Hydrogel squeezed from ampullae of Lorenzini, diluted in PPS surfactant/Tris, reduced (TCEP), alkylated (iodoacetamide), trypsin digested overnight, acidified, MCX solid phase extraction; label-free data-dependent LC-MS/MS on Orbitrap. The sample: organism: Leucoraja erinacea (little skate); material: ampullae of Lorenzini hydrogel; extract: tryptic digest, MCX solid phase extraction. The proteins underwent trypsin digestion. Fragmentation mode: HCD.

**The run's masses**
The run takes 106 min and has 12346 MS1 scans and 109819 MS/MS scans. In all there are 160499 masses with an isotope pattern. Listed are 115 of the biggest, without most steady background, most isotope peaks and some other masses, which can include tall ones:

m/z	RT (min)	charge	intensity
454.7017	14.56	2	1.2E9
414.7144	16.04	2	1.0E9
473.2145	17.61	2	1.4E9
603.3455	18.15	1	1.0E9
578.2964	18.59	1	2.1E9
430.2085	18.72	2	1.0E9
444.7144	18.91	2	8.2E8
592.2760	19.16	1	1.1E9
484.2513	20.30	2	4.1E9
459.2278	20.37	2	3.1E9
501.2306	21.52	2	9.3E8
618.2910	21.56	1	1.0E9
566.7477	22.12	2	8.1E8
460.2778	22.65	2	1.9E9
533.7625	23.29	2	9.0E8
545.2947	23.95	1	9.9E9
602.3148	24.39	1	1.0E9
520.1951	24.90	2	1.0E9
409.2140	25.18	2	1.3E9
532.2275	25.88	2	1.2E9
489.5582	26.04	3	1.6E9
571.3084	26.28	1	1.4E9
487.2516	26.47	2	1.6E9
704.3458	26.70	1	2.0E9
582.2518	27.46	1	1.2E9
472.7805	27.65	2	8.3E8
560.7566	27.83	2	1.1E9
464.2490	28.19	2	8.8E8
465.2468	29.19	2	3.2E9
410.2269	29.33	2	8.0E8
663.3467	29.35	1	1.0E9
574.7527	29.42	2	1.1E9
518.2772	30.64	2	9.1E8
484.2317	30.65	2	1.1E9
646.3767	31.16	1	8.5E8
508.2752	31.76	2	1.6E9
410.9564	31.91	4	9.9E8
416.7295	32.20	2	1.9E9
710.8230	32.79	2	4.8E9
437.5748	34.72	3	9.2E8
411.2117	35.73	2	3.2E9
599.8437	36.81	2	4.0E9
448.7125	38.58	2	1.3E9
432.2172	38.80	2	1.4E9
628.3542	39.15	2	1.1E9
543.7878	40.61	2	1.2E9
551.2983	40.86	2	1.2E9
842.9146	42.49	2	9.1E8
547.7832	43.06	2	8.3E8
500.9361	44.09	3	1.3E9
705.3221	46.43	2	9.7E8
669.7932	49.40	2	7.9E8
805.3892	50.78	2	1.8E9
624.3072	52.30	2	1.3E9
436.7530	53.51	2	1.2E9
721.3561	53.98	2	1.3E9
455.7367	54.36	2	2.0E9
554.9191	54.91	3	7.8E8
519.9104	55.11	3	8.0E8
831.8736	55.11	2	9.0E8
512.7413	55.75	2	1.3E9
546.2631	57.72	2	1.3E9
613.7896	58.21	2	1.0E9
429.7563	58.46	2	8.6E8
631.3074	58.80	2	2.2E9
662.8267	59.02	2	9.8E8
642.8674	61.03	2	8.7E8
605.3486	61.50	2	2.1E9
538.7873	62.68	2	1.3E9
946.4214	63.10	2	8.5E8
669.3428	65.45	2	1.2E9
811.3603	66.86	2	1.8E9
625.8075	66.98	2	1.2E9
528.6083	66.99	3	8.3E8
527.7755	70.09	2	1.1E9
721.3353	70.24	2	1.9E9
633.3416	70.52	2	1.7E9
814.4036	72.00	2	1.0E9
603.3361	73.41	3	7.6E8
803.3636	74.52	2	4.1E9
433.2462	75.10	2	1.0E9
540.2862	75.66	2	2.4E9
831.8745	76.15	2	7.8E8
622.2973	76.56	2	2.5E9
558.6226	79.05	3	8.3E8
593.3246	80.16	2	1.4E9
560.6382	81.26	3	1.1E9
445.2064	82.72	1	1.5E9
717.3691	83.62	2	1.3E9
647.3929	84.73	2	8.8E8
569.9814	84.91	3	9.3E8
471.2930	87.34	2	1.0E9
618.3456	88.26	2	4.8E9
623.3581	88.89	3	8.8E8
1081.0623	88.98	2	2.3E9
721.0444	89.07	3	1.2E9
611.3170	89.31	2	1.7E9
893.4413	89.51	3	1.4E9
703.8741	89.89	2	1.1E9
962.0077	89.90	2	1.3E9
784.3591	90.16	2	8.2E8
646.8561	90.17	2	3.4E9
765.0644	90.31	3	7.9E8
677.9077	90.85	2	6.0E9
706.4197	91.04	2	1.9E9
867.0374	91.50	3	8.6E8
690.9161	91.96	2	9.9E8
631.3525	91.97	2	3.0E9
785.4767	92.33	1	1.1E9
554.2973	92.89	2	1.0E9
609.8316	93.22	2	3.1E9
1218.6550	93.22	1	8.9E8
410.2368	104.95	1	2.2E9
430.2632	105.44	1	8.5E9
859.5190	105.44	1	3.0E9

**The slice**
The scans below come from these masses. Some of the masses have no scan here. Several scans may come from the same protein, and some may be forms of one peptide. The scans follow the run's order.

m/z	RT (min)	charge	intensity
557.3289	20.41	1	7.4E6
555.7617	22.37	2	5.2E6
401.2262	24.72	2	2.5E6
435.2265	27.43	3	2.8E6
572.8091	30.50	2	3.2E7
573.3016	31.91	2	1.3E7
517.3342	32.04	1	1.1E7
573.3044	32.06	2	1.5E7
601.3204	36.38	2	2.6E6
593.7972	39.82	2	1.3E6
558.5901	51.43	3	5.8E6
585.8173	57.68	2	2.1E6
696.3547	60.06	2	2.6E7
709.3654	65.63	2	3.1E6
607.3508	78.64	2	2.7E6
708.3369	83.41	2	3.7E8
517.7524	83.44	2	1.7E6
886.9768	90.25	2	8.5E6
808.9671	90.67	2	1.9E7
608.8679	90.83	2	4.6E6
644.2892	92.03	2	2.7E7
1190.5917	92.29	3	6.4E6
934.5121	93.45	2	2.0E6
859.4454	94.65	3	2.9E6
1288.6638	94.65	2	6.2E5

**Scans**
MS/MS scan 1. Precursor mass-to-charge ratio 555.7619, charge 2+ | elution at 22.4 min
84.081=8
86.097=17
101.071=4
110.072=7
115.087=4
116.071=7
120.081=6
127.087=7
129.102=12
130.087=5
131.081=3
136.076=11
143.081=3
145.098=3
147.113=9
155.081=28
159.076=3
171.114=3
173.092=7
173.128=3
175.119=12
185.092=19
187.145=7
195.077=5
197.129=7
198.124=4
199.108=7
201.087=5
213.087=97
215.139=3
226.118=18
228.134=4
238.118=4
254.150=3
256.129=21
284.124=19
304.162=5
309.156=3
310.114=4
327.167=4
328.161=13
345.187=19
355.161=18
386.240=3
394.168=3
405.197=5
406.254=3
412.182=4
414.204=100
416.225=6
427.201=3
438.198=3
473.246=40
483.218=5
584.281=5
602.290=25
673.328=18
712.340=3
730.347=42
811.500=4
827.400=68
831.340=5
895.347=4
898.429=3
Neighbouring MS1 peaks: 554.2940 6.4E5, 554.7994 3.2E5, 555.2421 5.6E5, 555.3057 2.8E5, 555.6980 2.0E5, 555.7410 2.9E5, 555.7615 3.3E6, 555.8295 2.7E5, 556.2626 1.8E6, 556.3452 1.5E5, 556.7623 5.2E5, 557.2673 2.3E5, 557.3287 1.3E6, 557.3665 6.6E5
Fragment ions: {"int. PG-CO": 127.087, "int. PG": 155.081, "int. AE-CO": 173.092, "y1": 175.119, "a2": 185.092, "b2-H2O": 195.077, "int. AE": 201.087, "b2": 213.087, "int. GAP": 226.118, "a3": 256.129, "b3": 284.124, "y7-H2O(2+)": 328.161, "int. PGAE": 355.161, "y9-H2O(2+)": 405.197, "int. PGAEG": 412.182, "y9(2+)": 414.204, "y4": 416.225, "b5": 438.198, "y5": 473.246, "y6-H2O": 584.281, "y6": 602.290, "y7": 673.328, "y8-H2O": 712.340, "y8": 730.347, "y9": 827.400}
Rank 1: [+26.0157]-EGAPGAEGSPGR [85%]

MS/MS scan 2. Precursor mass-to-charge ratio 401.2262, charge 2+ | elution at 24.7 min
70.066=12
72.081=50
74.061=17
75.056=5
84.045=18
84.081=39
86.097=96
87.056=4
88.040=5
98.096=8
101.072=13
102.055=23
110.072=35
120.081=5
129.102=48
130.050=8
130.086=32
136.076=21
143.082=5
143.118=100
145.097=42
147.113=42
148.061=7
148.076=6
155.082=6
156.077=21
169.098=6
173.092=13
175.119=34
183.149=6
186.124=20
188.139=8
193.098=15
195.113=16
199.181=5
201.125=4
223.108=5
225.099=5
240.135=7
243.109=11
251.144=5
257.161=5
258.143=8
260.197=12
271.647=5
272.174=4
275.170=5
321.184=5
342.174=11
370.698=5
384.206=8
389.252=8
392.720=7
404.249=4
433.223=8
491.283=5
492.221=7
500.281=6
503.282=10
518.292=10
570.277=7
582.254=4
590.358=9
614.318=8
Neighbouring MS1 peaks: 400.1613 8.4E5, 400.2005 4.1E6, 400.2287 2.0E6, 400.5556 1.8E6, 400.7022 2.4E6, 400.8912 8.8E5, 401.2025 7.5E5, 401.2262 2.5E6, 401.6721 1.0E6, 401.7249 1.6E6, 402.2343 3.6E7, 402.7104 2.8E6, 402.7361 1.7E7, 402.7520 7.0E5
Fragment ions: {"immonium Q-NH3": 84.045, "immonium K-NH3": 84.081, "immonium L/I": 86.097, "immonium D": 88.040, "immonium Q": 101.072, "y1-H2O": 129.102, "y1-NH3": 130.086, "a1": 143.118, "y1": 147.113, "y2-H2O": 257.161, "y2-NH3": 258.143, "y5-H2O(2+)": 271.647, "y2": 275.170, "parent-NH3(2+)": 392.720, "y6-NH3": 614.318}
Rank 1: [+57.0215]-LADGLQK [25%]

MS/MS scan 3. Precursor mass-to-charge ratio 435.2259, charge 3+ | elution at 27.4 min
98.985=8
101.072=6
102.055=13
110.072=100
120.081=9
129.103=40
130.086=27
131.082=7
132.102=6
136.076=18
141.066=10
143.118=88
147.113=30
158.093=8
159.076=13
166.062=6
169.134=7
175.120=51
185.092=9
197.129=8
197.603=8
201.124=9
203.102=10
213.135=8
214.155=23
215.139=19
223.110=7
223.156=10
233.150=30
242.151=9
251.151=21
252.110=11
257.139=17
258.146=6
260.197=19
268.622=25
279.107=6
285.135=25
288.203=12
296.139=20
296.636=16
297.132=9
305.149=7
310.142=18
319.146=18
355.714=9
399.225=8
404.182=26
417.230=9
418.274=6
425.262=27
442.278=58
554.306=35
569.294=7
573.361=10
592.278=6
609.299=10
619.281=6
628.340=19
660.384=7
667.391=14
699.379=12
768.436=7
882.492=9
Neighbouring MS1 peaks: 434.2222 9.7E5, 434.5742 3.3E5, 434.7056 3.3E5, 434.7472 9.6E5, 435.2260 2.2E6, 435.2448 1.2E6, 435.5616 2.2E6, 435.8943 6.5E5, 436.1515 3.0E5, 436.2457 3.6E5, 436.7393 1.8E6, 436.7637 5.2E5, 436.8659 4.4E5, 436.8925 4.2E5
Fragment ions: {"immonium E": 102.055, "immonium H": 110.072, "immonium F": 120.081, "y1-NH3": 158.093, "y1": 175.120, "y3(2+)": 213.135, "a2": 257.139, "b4(2+)": 268.622, "b2": 285.135, "y2": 288.203, "b5-H2O(2+)": 310.142, "b5(2+)": 319.146, "b3-H2O": 404.182, "y3": 425.262, "y4": 554.306, "y5": 667.391, "y6": 768.436}
Rank 1: HFHNTLEHLR [99%]

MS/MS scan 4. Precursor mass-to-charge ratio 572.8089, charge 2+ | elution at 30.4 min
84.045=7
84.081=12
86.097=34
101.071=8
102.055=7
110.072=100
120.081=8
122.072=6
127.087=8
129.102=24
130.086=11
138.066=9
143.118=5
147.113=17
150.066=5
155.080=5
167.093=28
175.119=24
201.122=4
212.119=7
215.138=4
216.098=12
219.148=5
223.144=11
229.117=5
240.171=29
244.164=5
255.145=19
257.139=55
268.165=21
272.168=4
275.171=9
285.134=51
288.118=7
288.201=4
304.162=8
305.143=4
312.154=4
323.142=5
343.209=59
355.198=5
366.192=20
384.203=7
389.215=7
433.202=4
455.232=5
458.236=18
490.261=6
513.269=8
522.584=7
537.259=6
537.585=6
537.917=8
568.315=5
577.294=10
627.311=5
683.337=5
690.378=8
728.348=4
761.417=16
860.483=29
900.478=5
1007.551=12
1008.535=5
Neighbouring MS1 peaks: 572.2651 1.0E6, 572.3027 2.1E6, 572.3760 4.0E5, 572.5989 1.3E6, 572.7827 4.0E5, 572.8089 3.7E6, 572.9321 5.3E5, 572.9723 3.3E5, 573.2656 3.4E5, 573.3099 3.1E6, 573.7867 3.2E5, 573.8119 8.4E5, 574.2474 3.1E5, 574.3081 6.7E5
Fragment ions: {"immonium K-NH3": 84.081, "immonium L/I": 86.097, "immonium H": 110.072, "immonium F": 120.081, "y1-H2O": 129.102, "y1-NH3": 130.086, "y1": 147.113, "int. LS": 201.122, "int. TN": 216.098, "a2": 257.139, "y3": 275.171, "b2": 285.134, "b3-H2O": 366.192, "b3": 384.203, "y4": 389.215, "y5": 490.261, "y6": 577.294, "y7": 690.378, "y8": 761.417, "y9": 860.483, "y10": 1007.551}
Rank 1: HFVALSTNAGK [99%]

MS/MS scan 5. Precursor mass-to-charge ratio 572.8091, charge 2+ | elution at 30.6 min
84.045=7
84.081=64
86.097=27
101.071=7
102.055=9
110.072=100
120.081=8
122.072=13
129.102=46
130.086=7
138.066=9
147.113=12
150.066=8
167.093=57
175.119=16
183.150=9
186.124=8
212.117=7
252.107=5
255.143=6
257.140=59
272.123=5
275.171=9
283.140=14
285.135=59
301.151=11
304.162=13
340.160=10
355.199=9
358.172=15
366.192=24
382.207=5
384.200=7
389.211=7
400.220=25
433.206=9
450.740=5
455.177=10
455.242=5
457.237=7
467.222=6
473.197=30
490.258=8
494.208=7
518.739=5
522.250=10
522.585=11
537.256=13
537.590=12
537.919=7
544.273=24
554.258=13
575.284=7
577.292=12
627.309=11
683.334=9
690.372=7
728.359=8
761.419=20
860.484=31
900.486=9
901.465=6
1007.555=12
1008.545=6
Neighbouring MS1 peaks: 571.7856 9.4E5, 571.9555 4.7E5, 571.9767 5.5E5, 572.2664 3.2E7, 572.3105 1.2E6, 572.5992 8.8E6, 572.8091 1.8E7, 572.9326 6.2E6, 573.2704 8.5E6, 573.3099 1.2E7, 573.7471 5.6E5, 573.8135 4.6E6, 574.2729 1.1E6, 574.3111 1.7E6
Same precursor as scan 4 and at about the same time. The peaks in common include scan 4's y3, y4, y5, y6, y7, y8, y9 and y10.
Fragment ions: {"immonium K-NH3": 84.081, "immonium L/I": 86.097, "immonium H": 110.072, "immonium F": 120.081, "y1-H2O": 129.102, "y1-NH3": 130.086, "y1": 147.113, "y2-H2O": 186.124, "a2": 257.140, "y3": 275.171, "b2": 285.135, "b3-H2O": 366.192, "b3": 384.200, "y4": 389.211, "b4": 455.242, "y5": 490.258, "y6": 577.292, "y7": 690.372, "y8": 761.419, "y9": 860.484, "y10": 1007.555}
Rank 1: HFVALSTNAGK [99%]

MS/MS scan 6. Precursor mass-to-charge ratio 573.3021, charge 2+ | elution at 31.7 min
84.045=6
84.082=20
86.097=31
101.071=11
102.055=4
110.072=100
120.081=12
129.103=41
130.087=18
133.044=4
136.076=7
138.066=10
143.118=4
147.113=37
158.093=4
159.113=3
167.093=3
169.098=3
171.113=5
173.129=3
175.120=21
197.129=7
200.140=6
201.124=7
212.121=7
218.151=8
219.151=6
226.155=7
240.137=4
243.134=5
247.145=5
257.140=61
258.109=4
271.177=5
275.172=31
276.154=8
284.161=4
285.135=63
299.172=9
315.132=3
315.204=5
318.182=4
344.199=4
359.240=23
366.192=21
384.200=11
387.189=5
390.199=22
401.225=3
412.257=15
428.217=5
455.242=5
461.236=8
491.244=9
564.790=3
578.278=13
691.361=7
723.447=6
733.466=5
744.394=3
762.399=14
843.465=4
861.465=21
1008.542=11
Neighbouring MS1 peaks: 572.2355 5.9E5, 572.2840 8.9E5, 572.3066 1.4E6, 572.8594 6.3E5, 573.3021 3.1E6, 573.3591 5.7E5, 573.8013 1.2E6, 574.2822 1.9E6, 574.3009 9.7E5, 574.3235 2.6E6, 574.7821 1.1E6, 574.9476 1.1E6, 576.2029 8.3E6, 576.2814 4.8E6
Relative to scan 5, the neutral mass is about 0.99 Da heavier. Shared peaks include that scan's b2, b3, b4, y1 and y3. Shifted by that mass: that scan's y4 to 390.199, y5 to 491.244, y6 to 578.278, y7 to 691.361, y8 to 762.399.
Fragment ions: {"immonium K-NH3": 84.082, "immonium L/I": 86.097, "immonium H": 110.072, "immonium F": 120.081, "y1-H2O": 129.103, "y1-NH3": 130.087, "int. VA-CO": 143.118, "y1": 147.113, "int. VA": 171.113, "int. LS-CO": 173.129, "int. LS": 201.124, "int. FV-CO": 219.151, "int. FV": 247.145, "a2": 257.140, "y3": 275.172, "b2": 285.135, "int. FVA": 318.182, "b3-H2O": 366.192, "b3": 384.200, "y4": 390.199, "b4": 455.242, "y5": 491.244, "parent-NH3(2+)": 564.790, "y6": 578.278, "y7": 691.361, "y8-H2O": 744.394, "y8": 762.399, "y9-H2O": 843.465, "y9": 861.465, "y10": 1008.542}
Rank 1: HFVALSTN[+0.9840]AGK [85%]; alternatively HFVALSTN[+0.9840]GAK [10%]
The order of two neighbouring residues is in doubt.

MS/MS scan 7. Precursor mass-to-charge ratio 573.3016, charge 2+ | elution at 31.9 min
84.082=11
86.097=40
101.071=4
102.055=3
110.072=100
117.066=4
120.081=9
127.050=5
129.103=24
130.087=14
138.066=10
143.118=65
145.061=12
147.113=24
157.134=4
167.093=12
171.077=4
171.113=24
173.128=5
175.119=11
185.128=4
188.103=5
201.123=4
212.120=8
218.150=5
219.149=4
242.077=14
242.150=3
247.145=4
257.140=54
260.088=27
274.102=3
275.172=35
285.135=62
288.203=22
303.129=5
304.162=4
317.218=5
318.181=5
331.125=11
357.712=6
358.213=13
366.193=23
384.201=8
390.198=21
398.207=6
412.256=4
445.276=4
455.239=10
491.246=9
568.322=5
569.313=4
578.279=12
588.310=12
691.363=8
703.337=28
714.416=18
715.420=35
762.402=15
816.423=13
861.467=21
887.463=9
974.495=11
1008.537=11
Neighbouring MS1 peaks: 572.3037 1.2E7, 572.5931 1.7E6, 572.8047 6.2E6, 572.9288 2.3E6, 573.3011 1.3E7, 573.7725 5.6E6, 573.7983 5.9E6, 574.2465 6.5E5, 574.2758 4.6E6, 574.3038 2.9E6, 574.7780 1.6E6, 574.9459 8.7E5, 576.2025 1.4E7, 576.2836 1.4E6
The same precursor as scan 6 and at about the same time. The peaks in common include that scan's y3, y4, y5, y6, y7, y8, y9 and y10.
Fragment ions: {"immonium K-NH3": 84.082, "immonium L/I": 86.097, "immonium H": 110.072, "immonium F": 120.081, "y1-H2O": 129.103, "y1-NH3": 130.087, "int. VA-CO": 143.118, "y1": 147.113, "int. AL-CO": 157.134, "int. VA": 171.113, "int. LS-CO": 173.128, "int. AL": 185.128, "int. LS": 201.123, "int. FV-CO": 219.149, "int. FV": 247.145, "a2": 257.140, "y3": 275.172, "b2": 285.135, "int. FVA": 318.181, "b3-H2O": 366.193, "b3": 384.201, "y4": 390.198, "b4": 455.239, "y5": 491.246, "b5": 568.322, "y6": 578.279, "y7": 691.363, "y8": 762.402, "y9": 861.467, "y10": 1008.537}
Rank 1: HFVALSTN[+0.9840]AGK [95%]

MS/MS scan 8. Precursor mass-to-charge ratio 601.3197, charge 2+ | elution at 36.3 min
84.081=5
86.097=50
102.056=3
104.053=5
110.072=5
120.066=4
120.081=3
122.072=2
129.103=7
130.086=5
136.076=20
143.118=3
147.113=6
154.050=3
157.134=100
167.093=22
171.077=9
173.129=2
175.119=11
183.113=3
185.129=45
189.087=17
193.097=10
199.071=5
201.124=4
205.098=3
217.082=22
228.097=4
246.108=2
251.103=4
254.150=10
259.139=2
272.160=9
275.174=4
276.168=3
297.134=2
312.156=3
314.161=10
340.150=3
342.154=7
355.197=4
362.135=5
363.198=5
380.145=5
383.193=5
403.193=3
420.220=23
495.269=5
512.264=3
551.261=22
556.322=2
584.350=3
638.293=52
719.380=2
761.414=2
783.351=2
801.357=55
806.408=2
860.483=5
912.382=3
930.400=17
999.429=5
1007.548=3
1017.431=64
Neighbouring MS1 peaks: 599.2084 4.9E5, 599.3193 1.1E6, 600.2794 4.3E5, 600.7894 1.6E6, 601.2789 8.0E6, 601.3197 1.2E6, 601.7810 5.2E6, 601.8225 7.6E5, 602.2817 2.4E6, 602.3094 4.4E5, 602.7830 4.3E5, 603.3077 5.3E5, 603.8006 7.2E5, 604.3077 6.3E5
Compared with scan 5, the neutral mass is about 57.02 Da heavier. Shared peaks include scan 5's y1, y3, y8, y9 and y10. Moved by the same mass: scan 5's b2 to 342.154, b4 to 512.264.
Fragment ions: {"immonium K-NH3": 84.081, "immonium L/I": 86.097, "immonium H": 110.072, "immonium F": 120.081, "y1-H2O": 129.103, "y1-NH3": 130.086, "y1": 147.113, "a1": 167.093, "y3": 275.174, "a2": 314.161, "b2": 342.154, "y10-H2O(2+)": 495.269, "b4": 512.264, "y8": 761.414, "y9": 860.483, "y10": 1007.548}
Rank 1: [+57.0215]-HFVALSTNAGK [65%]

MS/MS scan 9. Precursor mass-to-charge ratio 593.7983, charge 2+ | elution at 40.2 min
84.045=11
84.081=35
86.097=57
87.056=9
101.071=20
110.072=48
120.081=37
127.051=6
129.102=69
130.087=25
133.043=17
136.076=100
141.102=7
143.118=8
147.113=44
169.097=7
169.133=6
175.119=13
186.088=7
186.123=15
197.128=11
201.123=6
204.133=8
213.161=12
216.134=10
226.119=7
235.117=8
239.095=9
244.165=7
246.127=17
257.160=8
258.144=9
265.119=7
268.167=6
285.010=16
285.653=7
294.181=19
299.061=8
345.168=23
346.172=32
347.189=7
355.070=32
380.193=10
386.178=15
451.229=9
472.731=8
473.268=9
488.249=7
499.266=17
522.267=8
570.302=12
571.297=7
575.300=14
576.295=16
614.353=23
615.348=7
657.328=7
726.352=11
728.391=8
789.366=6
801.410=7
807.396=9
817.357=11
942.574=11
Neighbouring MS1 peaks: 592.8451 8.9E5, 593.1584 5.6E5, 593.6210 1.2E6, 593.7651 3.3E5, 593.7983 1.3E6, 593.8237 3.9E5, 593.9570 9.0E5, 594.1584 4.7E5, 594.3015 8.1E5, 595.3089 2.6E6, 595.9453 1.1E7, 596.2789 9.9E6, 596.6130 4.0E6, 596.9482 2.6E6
Fragment ions: {"immonium E-H2O": 84.045, "immonium K-NH3": 84.081, "immonium L/I": 86.097, "immonium N": 87.056, "immonium Q": 101.071, "immonium H": 110.072, "immonium F": 120.081, "y1-H2O": 129.102, "y1-NH3": 130.087, "y1": 147.113, "y2-H2O": 257.160, "y2-NH3": 258.144, "b3": 380.193, "y8(2+)": 472.731, "y7": 807.396}
Rank 1: IEHVGDFNQK [90%]

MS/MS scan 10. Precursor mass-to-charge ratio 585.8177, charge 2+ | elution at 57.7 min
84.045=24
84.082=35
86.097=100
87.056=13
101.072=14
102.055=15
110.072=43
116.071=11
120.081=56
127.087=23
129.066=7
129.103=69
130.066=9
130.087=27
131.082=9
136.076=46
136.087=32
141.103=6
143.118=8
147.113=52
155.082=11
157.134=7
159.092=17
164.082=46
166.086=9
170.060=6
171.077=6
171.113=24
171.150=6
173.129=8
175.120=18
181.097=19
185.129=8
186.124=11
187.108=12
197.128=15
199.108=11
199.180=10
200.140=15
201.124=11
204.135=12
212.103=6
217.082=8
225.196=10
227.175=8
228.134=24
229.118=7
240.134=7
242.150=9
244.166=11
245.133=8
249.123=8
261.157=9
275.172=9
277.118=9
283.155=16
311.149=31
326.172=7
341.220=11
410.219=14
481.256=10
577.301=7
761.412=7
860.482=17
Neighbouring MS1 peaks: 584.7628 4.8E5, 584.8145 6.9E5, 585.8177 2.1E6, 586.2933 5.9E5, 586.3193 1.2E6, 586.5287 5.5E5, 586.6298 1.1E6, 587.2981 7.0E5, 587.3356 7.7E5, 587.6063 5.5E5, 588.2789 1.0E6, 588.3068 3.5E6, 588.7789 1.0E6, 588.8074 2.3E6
Against scan 5, the neutral mass is about 26.02 Da heavier. Recurring here: that scan's y1, y3, y6, y8 and y9. Shifted by that mass: that scan's b2 to 311.149, b3 to 410.219, b4 to 481.256.
Fragment ions: {"immonium K-NH3": 84.082, "immonium L/I": 86.097, "immonium N": 87.056, "int. AG-CO": 101.072, "immonium H": 110.072, "immonium F": 120.081, "int. AG": 129.066, "y1-H2O": 129.103, "y1-NH3": 130.087, "a1": 136.087, "int. VA-CO": 143.118, "y1": 147.113, "int. AL-CO": 157.134, "b1": 164.082, "int. VA": 171.113, "int. LS-CO": 173.129, "int. AL": 185.129, "y2-H2O": 186.124, "y2-NH3": 187.108, "int. LS": 201.124, "y2": 204.135, "y3": 275.172, "a2": 283.155, "b2": 311.149, "b3": 410.219, "b4": 481.256, "y6": 577.301, "y8": 761.412, "y9": 860.482}
Rank 1: [+26.0157]-HFVALSTNAGK [90%]

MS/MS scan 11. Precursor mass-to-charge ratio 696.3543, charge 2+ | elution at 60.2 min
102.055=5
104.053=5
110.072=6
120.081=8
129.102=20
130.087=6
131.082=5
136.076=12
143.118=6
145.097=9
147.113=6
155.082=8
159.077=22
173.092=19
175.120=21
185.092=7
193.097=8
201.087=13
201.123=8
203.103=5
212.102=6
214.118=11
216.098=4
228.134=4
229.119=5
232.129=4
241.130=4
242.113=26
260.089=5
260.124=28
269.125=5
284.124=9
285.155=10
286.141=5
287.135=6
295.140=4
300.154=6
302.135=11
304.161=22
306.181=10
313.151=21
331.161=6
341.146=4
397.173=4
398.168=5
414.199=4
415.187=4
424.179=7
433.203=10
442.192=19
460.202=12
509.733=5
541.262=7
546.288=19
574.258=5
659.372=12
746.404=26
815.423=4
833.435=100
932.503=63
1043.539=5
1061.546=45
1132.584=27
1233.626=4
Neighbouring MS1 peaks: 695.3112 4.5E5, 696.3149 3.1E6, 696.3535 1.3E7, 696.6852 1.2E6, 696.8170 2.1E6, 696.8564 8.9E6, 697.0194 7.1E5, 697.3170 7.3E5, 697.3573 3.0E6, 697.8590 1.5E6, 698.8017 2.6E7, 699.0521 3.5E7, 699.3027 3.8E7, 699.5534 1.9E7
Fragment ions: {"immonium E": 102.055, "a2": 131.082, "int. TA-CO": 145.097, "int. TA-H2O": 155.082, "b2": 159.077, "int. TA": 173.092, "y1": 175.120, "int. AE": 201.087, "int. SI": 201.123, "int. EV": 229.119, "a3": 232.129, "b3-H2O": 242.113, "b3": 260.124, "int. TAE-H2O": 284.124, "y2-NH3": 287.135, "int. AEV": 300.154, "int. TAE": 302.135, "y2": 304.161, "b4-H2O": 313.151, "b4": 331.161, "y3": 433.203, "b5-H2O": 442.192, "b5": 460.202, "b6-H2O": 541.262, "y4": 546.288, "y5": 659.372, "y6": 746.404, "y7-H2O": 815.423, "y7": 833.435, "y8": 932.503, "y9-H2O": 1043.539, "y9": 1061.546, "y10": 1132.584, "y11": 1233.626}
Rank 1: TGTAEVSSILEER [99%]

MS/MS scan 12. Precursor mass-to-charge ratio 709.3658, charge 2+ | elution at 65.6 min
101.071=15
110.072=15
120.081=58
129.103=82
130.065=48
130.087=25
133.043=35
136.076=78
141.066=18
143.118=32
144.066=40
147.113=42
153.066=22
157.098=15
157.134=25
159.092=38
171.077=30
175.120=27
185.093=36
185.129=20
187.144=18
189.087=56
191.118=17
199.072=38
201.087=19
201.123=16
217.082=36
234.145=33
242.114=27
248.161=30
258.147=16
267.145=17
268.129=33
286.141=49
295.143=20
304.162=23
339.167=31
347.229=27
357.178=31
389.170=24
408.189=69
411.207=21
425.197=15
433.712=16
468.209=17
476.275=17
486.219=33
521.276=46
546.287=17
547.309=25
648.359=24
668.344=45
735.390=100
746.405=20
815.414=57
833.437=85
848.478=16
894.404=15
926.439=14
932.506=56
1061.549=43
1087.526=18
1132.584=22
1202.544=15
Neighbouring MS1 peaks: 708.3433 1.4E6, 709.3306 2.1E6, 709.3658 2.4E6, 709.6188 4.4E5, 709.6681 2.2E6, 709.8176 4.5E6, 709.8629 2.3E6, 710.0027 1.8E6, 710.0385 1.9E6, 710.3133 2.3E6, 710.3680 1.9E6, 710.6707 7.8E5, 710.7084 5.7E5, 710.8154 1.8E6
Relative to scan 11, the neutral mass is about 26.02 Da heavier. Shared peaks include scan 11's y1, y2, y4, y6, y7, y8, y9 and y10. Shifted by that mass: scan 11's b3 to 286.141, b4 to 357.178, b5 to 486.219.
Fragment ions: {"a2": 157.098, "y1": 175.120, "b2": 185.093, "a3": 258.147, "b3-H2O": 268.129, "b3": 286.141, "y2": 304.162, "b4-H2O": 339.167, "b4": 357.178, "b5-H2O": 468.209, "b5": 486.219, "y4": 546.287, "y6": 746.405, "y7": 833.437, "y8": 932.506, "y9": 1061.549, "y10": 1132.584}
Rank 1: [+26.0157]-TGTAEVSSILEER [70%]

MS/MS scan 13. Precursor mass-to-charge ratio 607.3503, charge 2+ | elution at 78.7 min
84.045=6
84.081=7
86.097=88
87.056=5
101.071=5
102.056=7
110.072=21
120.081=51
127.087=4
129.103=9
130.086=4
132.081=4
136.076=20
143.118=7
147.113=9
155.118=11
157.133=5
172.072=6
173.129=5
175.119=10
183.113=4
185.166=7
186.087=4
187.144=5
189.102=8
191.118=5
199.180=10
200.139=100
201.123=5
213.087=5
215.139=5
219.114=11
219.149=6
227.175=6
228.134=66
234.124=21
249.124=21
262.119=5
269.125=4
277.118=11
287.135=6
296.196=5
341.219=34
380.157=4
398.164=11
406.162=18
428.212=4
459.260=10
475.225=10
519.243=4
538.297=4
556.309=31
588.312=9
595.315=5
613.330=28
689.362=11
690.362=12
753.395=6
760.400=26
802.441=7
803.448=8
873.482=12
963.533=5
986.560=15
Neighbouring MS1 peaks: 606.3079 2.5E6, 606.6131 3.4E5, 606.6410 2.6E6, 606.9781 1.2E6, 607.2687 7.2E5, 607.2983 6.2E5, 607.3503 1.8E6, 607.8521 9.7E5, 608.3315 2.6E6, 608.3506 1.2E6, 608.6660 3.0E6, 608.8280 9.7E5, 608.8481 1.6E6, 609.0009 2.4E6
Fragment ions: {"immonium K-NH3": 84.081, "immonium L/I": 86.097, "a1": 87.056, "immonium F": 120.081, "y1-H2O": 129.103, "y1-NH3": 130.086, "y1": 147.113, "int. IL-CO": 199.180, "a2": 200.139, "int. IL": 227.175, "b2": 228.134, "b3": 341.219, "y5": 459.260, "y6-H2O": 538.297, "y6": 556.309, "y7-H2O": 595.315, "y7": 613.330, "y8": 760.400, "y9": 873.482, "y10": 986.560}
Rank 1: [+57.0215]-GILLFGPPGTGK [70%]

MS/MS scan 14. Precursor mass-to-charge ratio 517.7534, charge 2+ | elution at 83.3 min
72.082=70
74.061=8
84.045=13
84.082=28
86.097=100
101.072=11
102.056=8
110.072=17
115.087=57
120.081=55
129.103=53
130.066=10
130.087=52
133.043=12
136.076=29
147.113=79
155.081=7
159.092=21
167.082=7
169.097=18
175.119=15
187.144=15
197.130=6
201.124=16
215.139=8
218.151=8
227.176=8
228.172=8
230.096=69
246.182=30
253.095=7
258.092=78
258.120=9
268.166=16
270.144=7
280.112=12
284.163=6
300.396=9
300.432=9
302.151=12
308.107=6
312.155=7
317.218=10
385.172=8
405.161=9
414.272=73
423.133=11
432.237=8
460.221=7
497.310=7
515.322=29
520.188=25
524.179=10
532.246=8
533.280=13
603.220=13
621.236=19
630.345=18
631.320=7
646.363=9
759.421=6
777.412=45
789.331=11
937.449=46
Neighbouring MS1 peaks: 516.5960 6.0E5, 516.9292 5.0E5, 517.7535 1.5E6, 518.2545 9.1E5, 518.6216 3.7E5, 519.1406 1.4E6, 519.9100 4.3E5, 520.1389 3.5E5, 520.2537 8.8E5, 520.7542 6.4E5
Fragment ions: {"immonium V": 72.082, "immonium T": 74.061, "immonium K-NH3": 84.082, "immonium F": 120.081, "y1-H2O": 129.103, "y1-NH3": 130.087, "immonium C(cam)": 133.043, "y1": 147.113, "int. PA": 169.097, "y2-H2O": 228.172, "a2": 230.096, "y2": 246.182, "b2": 258.092, "int. PAV": 268.166, "int. TPA": 270.144, "int. C[+57.0215]F-CO": 280.112, "int. C[+57.0215]F": 308.107, "y3": 317.218, "int. DTPA": 385.172, "b3": 405.161, "y4": 414.272, "int. C[+57.0215]FD": 423.133, "y8-H2O(2+)": 460.221, "y5-H2O": 497.310, "y5": 515.322, "b4": 520.188, "int. C[+57.0215]FDT": 524.179, "b5-H2O": 603.220, "b5": 621.236, "y6": 630.345, "y7": 777.412, "b7": 789.331, "y8": 937.449}
Rank 1: PC[+57.0215]FDTPAVK [99%]

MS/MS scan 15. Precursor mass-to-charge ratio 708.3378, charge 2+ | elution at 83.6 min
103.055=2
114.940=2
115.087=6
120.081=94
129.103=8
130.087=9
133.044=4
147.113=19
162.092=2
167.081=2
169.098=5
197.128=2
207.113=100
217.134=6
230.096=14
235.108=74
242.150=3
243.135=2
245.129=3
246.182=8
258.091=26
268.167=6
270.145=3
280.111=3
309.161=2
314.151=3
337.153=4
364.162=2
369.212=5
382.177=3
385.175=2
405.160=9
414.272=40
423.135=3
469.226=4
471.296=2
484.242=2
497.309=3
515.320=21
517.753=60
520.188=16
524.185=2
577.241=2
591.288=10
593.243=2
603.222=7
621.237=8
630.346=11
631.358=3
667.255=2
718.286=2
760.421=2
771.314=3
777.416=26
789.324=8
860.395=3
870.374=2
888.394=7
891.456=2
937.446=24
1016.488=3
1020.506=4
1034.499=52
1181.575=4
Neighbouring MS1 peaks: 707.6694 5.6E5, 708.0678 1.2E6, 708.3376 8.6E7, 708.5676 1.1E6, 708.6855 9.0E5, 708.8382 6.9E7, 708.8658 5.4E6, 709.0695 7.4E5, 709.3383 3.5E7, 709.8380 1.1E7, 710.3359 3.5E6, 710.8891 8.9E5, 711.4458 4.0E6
Compared with scan 14, this peptide measures about 381.17 Da heavier. The two peak together, so the shorter may have broken off the longer in the ion source. Shared peaks include that scan's y1, y2, y4, y5, y6, y7 and y8.
Fragment ions: {"immonium F": 120.081, "y1-H2O": 129.103, "y1-NH3": 130.087, "immonium C(cam)": 133.044, "y1": 147.113, "int. PA": 169.098, "a2": 207.113, "int. FP-CO": 217.134, "int. PC[+57.0215]-CO": 230.096, "b2": 235.108, "int. FP": 245.129, "y2": 246.182, "int. PC[+57.0215]": 258.091, "int. PAV": 268.167, "int. TPA": 270.145, "b3-H2O": 364.162, "int. TPAV": 369.212, "b3": 382.177, "int. DTPA": 385.175, "int. FPC[+57.0215]": 405.160, "y4": 414.272, "int. C[+57.0215]FD": 423.135, "y8(2+)": 469.226, "y5-H2O": 497.309, "y5": 515.320, "y9(2+)": 517.753, "int. PC[+57.0215]FD": 520.188, "int. C[+57.0215]FDT": 524.185, "y10(2+)": 591.288, "int. PC[+57.0215]FDT": 621.237, "y6": 630.346, "int. PC[+57.0215]FDTP": 718.286, "y7": 777.416, "y8": 937.446, "y9-H2O": 1016.488, "y9": 1034.499, "y10": 1181.575}
Rank 1: SFFPC[+57.0215]FDTPAVK [99%]

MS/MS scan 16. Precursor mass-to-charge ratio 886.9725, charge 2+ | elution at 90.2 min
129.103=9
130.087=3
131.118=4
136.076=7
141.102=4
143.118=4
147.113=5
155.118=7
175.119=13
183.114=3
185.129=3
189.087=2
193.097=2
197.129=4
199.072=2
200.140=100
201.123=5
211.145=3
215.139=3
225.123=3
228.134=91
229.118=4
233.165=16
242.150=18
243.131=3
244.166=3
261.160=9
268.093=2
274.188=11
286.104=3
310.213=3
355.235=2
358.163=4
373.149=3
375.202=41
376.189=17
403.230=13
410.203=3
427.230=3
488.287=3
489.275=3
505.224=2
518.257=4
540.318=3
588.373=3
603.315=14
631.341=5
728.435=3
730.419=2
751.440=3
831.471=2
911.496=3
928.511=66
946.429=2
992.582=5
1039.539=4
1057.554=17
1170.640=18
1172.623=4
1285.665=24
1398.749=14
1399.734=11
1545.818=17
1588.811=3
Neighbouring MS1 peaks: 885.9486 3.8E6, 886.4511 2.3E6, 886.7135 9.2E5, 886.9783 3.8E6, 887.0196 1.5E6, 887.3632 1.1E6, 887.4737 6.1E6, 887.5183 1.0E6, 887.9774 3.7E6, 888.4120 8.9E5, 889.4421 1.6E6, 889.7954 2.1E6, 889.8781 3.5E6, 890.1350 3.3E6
Fragment ions: {"y1": 175.119, "b2": 242.150, "y2": 274.188, "int. DLE": 358.163, "y3": 403.230, "b4": 488.287, "y4": 518.257, "b5": 603.315, "y5": 631.341, "y8": 928.511, "y9-H2O": 1039.539, "y9": 1057.554, "y10": 1170.640, "y11": 1285.665}
Rank 1: [+57.0215]-AIFVDLEPTVIDEVR [70%]

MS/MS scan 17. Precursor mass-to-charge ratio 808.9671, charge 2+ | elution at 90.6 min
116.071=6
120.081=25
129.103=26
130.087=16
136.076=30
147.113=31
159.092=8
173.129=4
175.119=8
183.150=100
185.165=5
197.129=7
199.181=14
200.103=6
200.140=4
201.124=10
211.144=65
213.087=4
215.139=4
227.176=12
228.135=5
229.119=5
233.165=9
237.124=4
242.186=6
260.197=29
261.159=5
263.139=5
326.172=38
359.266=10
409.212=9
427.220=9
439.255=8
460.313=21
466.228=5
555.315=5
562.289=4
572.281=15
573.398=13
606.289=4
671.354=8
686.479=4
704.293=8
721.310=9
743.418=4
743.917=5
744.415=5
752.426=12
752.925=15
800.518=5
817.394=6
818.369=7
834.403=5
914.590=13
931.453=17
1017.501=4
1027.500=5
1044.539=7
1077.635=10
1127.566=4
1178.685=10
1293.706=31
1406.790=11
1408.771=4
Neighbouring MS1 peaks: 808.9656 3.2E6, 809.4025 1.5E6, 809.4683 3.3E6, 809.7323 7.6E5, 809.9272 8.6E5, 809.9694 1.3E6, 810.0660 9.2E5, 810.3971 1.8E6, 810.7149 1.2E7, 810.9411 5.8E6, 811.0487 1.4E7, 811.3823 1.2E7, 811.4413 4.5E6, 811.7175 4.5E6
Fragment ions: -
Rank 1: none found

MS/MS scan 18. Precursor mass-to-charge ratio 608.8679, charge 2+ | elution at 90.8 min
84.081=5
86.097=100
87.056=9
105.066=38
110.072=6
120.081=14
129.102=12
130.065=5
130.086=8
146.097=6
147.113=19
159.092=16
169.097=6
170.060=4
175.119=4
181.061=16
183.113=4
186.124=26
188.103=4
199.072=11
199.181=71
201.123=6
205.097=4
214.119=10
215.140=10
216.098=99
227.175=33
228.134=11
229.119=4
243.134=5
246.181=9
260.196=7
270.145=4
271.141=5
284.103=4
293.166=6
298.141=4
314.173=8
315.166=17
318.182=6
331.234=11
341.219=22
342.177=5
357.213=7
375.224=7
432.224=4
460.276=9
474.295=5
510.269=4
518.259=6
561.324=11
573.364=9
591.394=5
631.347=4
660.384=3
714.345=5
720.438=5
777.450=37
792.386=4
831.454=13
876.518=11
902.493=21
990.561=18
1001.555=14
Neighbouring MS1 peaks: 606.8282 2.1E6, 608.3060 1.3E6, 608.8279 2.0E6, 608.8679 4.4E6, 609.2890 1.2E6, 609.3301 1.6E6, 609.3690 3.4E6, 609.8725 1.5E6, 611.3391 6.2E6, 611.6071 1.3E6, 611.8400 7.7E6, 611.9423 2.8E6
Fragment ions: {"immonium K-NH3": 84.081, "immonium L/I": 86.097, "immonium N": 87.056, "immonium F": 120.081, "y1-H2O": 129.102, "y1-NH3": 130.086, "y1": 147.113, "int. NV-CO": 186.124, "a2": 199.181, "int. GF": 205.097, "int. NV": 214.119, "int. LE-CO": 215.140, "b2": 227.175, "int. LN": 228.134, "int. LE": 243.134, "y2": 260.196, "int. NVG": 271.141, "int. LEA": 314.173, "int. GFL": 318.182, "y3": 331.234, "b3": 341.219, "y4": 460.276, "y5": 573.364, "y7": 777.450, "y8": 876.518, "y9": 990.561}
Rank 1: LLNVGFLEALK [99%]

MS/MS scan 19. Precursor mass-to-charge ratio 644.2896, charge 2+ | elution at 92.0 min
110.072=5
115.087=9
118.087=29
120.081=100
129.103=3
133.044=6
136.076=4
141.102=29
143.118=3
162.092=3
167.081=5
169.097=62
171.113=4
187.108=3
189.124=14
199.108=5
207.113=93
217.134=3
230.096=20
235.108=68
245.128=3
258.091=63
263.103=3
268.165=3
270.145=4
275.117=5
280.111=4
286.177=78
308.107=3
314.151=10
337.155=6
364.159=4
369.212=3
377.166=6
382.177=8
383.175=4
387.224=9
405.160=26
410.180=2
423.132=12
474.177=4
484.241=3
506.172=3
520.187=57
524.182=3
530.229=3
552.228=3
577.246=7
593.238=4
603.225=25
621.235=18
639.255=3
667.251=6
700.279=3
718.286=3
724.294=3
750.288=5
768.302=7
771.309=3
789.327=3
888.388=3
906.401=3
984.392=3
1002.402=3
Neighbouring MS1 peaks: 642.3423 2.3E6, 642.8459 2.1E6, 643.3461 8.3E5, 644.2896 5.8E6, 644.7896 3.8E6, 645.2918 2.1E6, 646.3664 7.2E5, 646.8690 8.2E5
Against scan 15, this peptide measures about 128.10 Da lighter. The peaks in common include scan 15's b2 and b3. Shifted by that mass: scan 15's y2 to 118.087 (y1 here), y4 to 286.177 (y3 here), y5 to 387.224 (y4 here), y9 to 906.401 (y8 here).
Fragment ions: {"y1": 118.087, "immonium F": 120.081, "immonium C(cam)": 133.044, "int. PA-CO": 141.102, "int. PA": 169.097, "y2-H2O": 171.113, "y2": 189.124, "int. TP": 199.108, "a2": 207.113, "int. FP-CO": 217.134, "int. PC[+57.0215]-CO": 230.096, "b2": 235.108, "int. FP": 245.128, "int. PC[+57.0215]": 258.091, "int. FD": 263.103, "y3-H2O": 268.165, "int. TPA": 270.145, "int. C[+57.0215]F-CO": 280.111, "y3": 286.177, "int. C[+57.0215]F": 308.107, "y4-H2O": 369.212, "b3": 382.177, "y4": 387.224, "int. FPC[+57.0215]": 405.160, "int. C[+57.0215]FD": 423.132, "y5-H2O": 484.241, "int. PC[+57.0215]FD": 520.187, "int. C[+57.0215]FDT": 524.182, "int. FFPC[+57.0215]": 552.228, "int. PC[+57.0215]FDT": 621.235, "b5": 639.255, "int. PC[+57.0215]FDTP": 718.286, "y8-H2O": 888.388, "y8": 906.401, "b8-H2O": 984.392, "b8": 1002.402}
Rank 1: SFFPC[+57.0215]FDTPAV [99%]

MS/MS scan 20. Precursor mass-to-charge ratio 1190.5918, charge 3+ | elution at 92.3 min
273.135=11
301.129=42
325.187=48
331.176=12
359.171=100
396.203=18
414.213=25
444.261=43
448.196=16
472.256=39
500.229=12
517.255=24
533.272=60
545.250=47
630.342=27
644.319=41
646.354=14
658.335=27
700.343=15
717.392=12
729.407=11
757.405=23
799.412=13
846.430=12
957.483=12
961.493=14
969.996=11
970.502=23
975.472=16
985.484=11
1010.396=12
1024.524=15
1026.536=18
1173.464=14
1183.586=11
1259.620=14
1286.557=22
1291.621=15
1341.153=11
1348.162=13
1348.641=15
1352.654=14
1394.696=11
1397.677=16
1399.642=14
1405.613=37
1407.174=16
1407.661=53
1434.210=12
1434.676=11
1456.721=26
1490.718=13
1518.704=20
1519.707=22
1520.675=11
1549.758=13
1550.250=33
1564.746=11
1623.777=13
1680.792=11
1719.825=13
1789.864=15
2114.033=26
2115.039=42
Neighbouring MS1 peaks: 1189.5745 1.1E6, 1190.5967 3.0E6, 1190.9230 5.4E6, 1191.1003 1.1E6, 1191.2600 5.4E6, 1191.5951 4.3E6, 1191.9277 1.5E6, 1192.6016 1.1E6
Fragment ions: {"b3": 325.187, "int. PNF": 359.171, "int. LHY": 414.213, "a4": 444.261, "int. NFW": 448.196, "b4": 472.256, "y4": 533.272, "int. PNFW": 545.250, "a5": 630.342, "int. PNFWV": 644.319, "y5": 646.354, "b5": 658.335, "y6": 717.392, "a6": 729.407, "b6": 757.405, "y7": 846.430, "b17-NH3(2+)": 961.493, "b17(2+)": 969.996, "b17(2+) M+1": 970.502, "y8": 975.472, "b18(2+)": 1026.536, "y24-NH3(2+)": 1348.162, "y12": 1405.613, "y25(2+)": 1407.174, "b12": 1456.721, "y13": 1518.704, "y13 M+1": 1519.707, "y27(2+)": 1549.758, "y27(2+) M+1": 1550.250, "y30-H2O(2+)": 1719.825, "y16": 1789.864, "y19": 2114.033, "y19 M+1": 2115.039}
Rank 1: IPNFWVTTFVNHPQVSALLGEEDEEALHYLT [90%]

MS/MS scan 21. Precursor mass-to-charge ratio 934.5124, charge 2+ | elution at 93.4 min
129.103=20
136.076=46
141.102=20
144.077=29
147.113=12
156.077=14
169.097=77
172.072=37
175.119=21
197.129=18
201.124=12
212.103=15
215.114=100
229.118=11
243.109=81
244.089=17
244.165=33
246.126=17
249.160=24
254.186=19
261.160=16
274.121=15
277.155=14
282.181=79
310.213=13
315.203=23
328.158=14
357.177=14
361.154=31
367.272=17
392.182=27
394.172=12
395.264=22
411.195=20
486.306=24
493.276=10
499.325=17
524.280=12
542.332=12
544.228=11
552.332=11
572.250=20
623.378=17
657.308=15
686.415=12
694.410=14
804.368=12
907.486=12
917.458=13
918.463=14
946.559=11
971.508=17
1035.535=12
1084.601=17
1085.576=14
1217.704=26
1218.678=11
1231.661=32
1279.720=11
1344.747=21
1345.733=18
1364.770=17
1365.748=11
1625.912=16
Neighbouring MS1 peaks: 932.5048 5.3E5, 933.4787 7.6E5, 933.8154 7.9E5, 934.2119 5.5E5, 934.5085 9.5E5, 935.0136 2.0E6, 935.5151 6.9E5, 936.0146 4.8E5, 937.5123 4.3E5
Fragment ions: {"y1-H2O": 129.103, "y1": 147.113, "a2": 215.114, "b2": 243.109, "y2": 244.165, "int. PAI": 282.181, "y3": 315.203, "b4-NH3": 394.172, "int. PAIL": 395.264, "b4": 411.195, "y5": 499.325, "b5": 524.280, "int. PAILF": 542.332, "y9": 971.508, "y10": 1084.601, "y11": 1231.661, "y12": 1344.747, "y15": 1625.912}
Rank 1: NQPAILFIDEIDAIAPK [99%]

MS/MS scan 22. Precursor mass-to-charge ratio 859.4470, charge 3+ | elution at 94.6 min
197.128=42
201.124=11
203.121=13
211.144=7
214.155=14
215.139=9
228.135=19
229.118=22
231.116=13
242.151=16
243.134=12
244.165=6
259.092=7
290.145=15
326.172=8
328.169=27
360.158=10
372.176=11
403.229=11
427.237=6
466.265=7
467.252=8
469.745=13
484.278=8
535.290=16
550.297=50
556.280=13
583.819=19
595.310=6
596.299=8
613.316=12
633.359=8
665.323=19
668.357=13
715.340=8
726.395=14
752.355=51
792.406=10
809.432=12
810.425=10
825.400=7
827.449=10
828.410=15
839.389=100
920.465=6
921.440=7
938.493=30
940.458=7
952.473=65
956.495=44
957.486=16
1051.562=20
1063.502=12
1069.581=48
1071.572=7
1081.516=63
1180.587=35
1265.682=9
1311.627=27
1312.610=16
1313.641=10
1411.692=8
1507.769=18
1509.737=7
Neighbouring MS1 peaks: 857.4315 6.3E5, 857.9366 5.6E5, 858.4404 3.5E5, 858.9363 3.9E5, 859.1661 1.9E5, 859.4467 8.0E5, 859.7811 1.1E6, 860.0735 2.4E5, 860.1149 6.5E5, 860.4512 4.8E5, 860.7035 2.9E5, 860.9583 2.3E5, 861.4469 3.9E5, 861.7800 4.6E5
Fragment ions: {"a2": 214.155, "b2": 242.151, "y2": 290.145, "int. LEE": 372.176, "y3": 403.229, "b4-H2O": 466.265, "b4-NH3": 467.252, "b4": 484.278, "y4": 550.297, "b5-H2O": 595.310, "b5-NH3": 596.299, "b5": 613.316, "y5": 665.323, "b6": 726.395, "y6": 752.355, "b7-H2O": 809.432, "b7-NH3": 810.425, "b7": 827.449, "b8-H2O": 938.493, "b8": 956.495, "b9-H2O": 1051.562, "b9": 1069.581, "b11": 1265.682, "y11": 1311.627, "y13": 1507.769}
Rank 1: QLLEELTELPVM[+15.9949]VELASDFLDR [99%]

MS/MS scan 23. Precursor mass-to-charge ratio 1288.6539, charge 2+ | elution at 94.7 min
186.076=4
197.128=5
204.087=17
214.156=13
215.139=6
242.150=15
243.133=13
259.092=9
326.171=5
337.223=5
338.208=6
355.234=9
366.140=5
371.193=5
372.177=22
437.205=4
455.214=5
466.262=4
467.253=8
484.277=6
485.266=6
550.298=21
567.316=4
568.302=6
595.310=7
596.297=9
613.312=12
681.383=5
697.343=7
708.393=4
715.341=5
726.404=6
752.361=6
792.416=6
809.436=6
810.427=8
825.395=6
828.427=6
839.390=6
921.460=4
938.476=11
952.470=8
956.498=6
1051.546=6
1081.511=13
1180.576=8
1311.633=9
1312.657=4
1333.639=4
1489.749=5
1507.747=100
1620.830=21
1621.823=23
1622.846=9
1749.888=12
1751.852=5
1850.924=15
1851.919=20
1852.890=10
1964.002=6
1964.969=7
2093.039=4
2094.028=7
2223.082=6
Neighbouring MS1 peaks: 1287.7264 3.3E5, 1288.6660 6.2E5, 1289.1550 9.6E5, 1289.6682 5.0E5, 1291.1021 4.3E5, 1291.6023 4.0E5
Same neutral mass as scan 22, in a different charge state and at about the same time. Shared peaks include that scan's b4, b5, b6, b8, y4, y6, y11 and y13.
Fragment ions: {"int. PV": 197.128, "a2": 214.156, "int. LT": 215.139, "b2": 242.150, "int. LE": 243.133, "int. EE": 259.092, "b3-H2O": 337.223, "b3-NH3": 338.208, "b3": 355.234, "int. LEE": 372.177, "b4-H2O": 466.262, "b4-NH3": 467.253, "b4": 484.277, "y4": 550.298, "b5-H2O": 595.310, "b5-NH3": 596.297, "b5": 613.312, "y12-NH3(2+)": 697.343, "b6-H2O": 708.393, "b6": 726.404, "y6": 752.361, "b7-H2O": 809.436, "b7-NH3": 810.427, "b8-H2O": 938.476, "b8": 956.498, "y11": 1311.633, "y13-H2O": 1489.749, "y13": 1507.747, "y14": 1620.830, "y14 M+1": 1621.823, "b14-H2O": 1622.846, "y15": 1749.888, "y16": 1850.924, "y16 M+1": 1851.919, "y17": 1964.002, "y18": 2093.039, "y18 M+1": 2094.028}
Rank 1: QLLEELTELPVM[+15.9949]VELASDFLDR [90%]

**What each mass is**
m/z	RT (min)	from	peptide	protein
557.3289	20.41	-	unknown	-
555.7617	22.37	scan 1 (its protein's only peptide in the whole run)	[+26.0157]-EGAPGAEGSPGR	COL1A1 (rests on one peptide)
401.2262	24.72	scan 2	[+57.0215]-LADGLQK (only a guess)	JUP, if the peptide is right
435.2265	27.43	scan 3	HFHNTLEHLR	VPS35
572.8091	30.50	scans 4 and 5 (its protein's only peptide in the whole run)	HFVALSTNAGK	Glucose-6-phosphate isomerase (A0A1S3DAU5) (rests on one peptide)
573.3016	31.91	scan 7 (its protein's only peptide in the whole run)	HFVALSTN[+0.9840]AGK	Glucose-6-phosphate isomerase (A0A1S3DAU5) (rests on one peptide)
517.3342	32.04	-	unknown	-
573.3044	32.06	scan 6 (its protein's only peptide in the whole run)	HFVALSTN[+0.9840]AGK	Glucose-6-phosphate isomerase (A0A1S3DAU5) (rests on one peptide)
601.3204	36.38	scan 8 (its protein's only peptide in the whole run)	[+57.0215]-HFVALSTNAGK (uncertain)	Glucose-6-phosphate isomerase (A0A1S3DAU5), if the peptide is right (rests on one peptide)
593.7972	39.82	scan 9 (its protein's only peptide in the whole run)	IEHVGDFNQK	DST (rests on one peptide)
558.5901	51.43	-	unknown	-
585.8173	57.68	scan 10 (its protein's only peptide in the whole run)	[+26.0157]-HFVALSTNAGK	Glucose-6-phosphate isomerase (A0A1S3DAU5) (rests on one peptide)
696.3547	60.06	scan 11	TGTAEVSSILEER	ATP5F1A
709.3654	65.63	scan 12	[+26.0157]-TGTAEVSSILEER (uncertain)	ATP5F1A, if the peptide is right
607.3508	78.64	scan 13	[+57.0215]-GILLFGPPGTGK (uncertain)	cdc-48.1 (or a close relative), if the peptide is right
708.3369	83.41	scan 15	SFFPC[+57.0215]FDTPAVK	RNPEPL1
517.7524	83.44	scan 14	PC[+57.0215]FDTPAVK	RNPEPL1 (or a close relative)
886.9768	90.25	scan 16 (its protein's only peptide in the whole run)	[+57.0215]-AIFVDLEPTVIDEVR (uncertain)	tba-5, if the peptide is right (rests on one peptide)
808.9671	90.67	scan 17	unknown	-
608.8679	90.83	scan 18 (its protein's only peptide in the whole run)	LLNVGFLEALK	B4GALT2 (rests on one peptide)
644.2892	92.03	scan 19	SFFPC[+57.0215]FDTPAV	RNPEPL1
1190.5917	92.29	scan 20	IPNFWVTTFVNHPQVSALLGEEDEEALHYLT	SET
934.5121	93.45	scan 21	NQPAILFIDEIDAIAPK	cdc-48.1
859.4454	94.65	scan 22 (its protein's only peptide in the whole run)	QLLEELTELPVM[+15.9949]VELASDFLDR	Glutamine--fructose-6-phosphate aminotransferase [isomerizing] 2 isoform X1 (A0A3Q0IZD5) (rests on one peptide)
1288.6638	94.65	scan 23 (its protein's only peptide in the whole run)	QLLEELTELPVM[+15.9949]VELASDFLDR	Glutamine--fructose-6-phosphate aminotransferase [isomerizing] 2 isoform X1 (A0A3Q0IZD5) (rests on one peptide)

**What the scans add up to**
- Scans 14, 15 and 19: 3 peptides of Aminopeptidase RNPEPL1 (RNPEPL1, Q9HAU8, Homo sapiens). These scans cover residues 204-215 of its 725 residues. 1 of the peptides could also come from a close relative.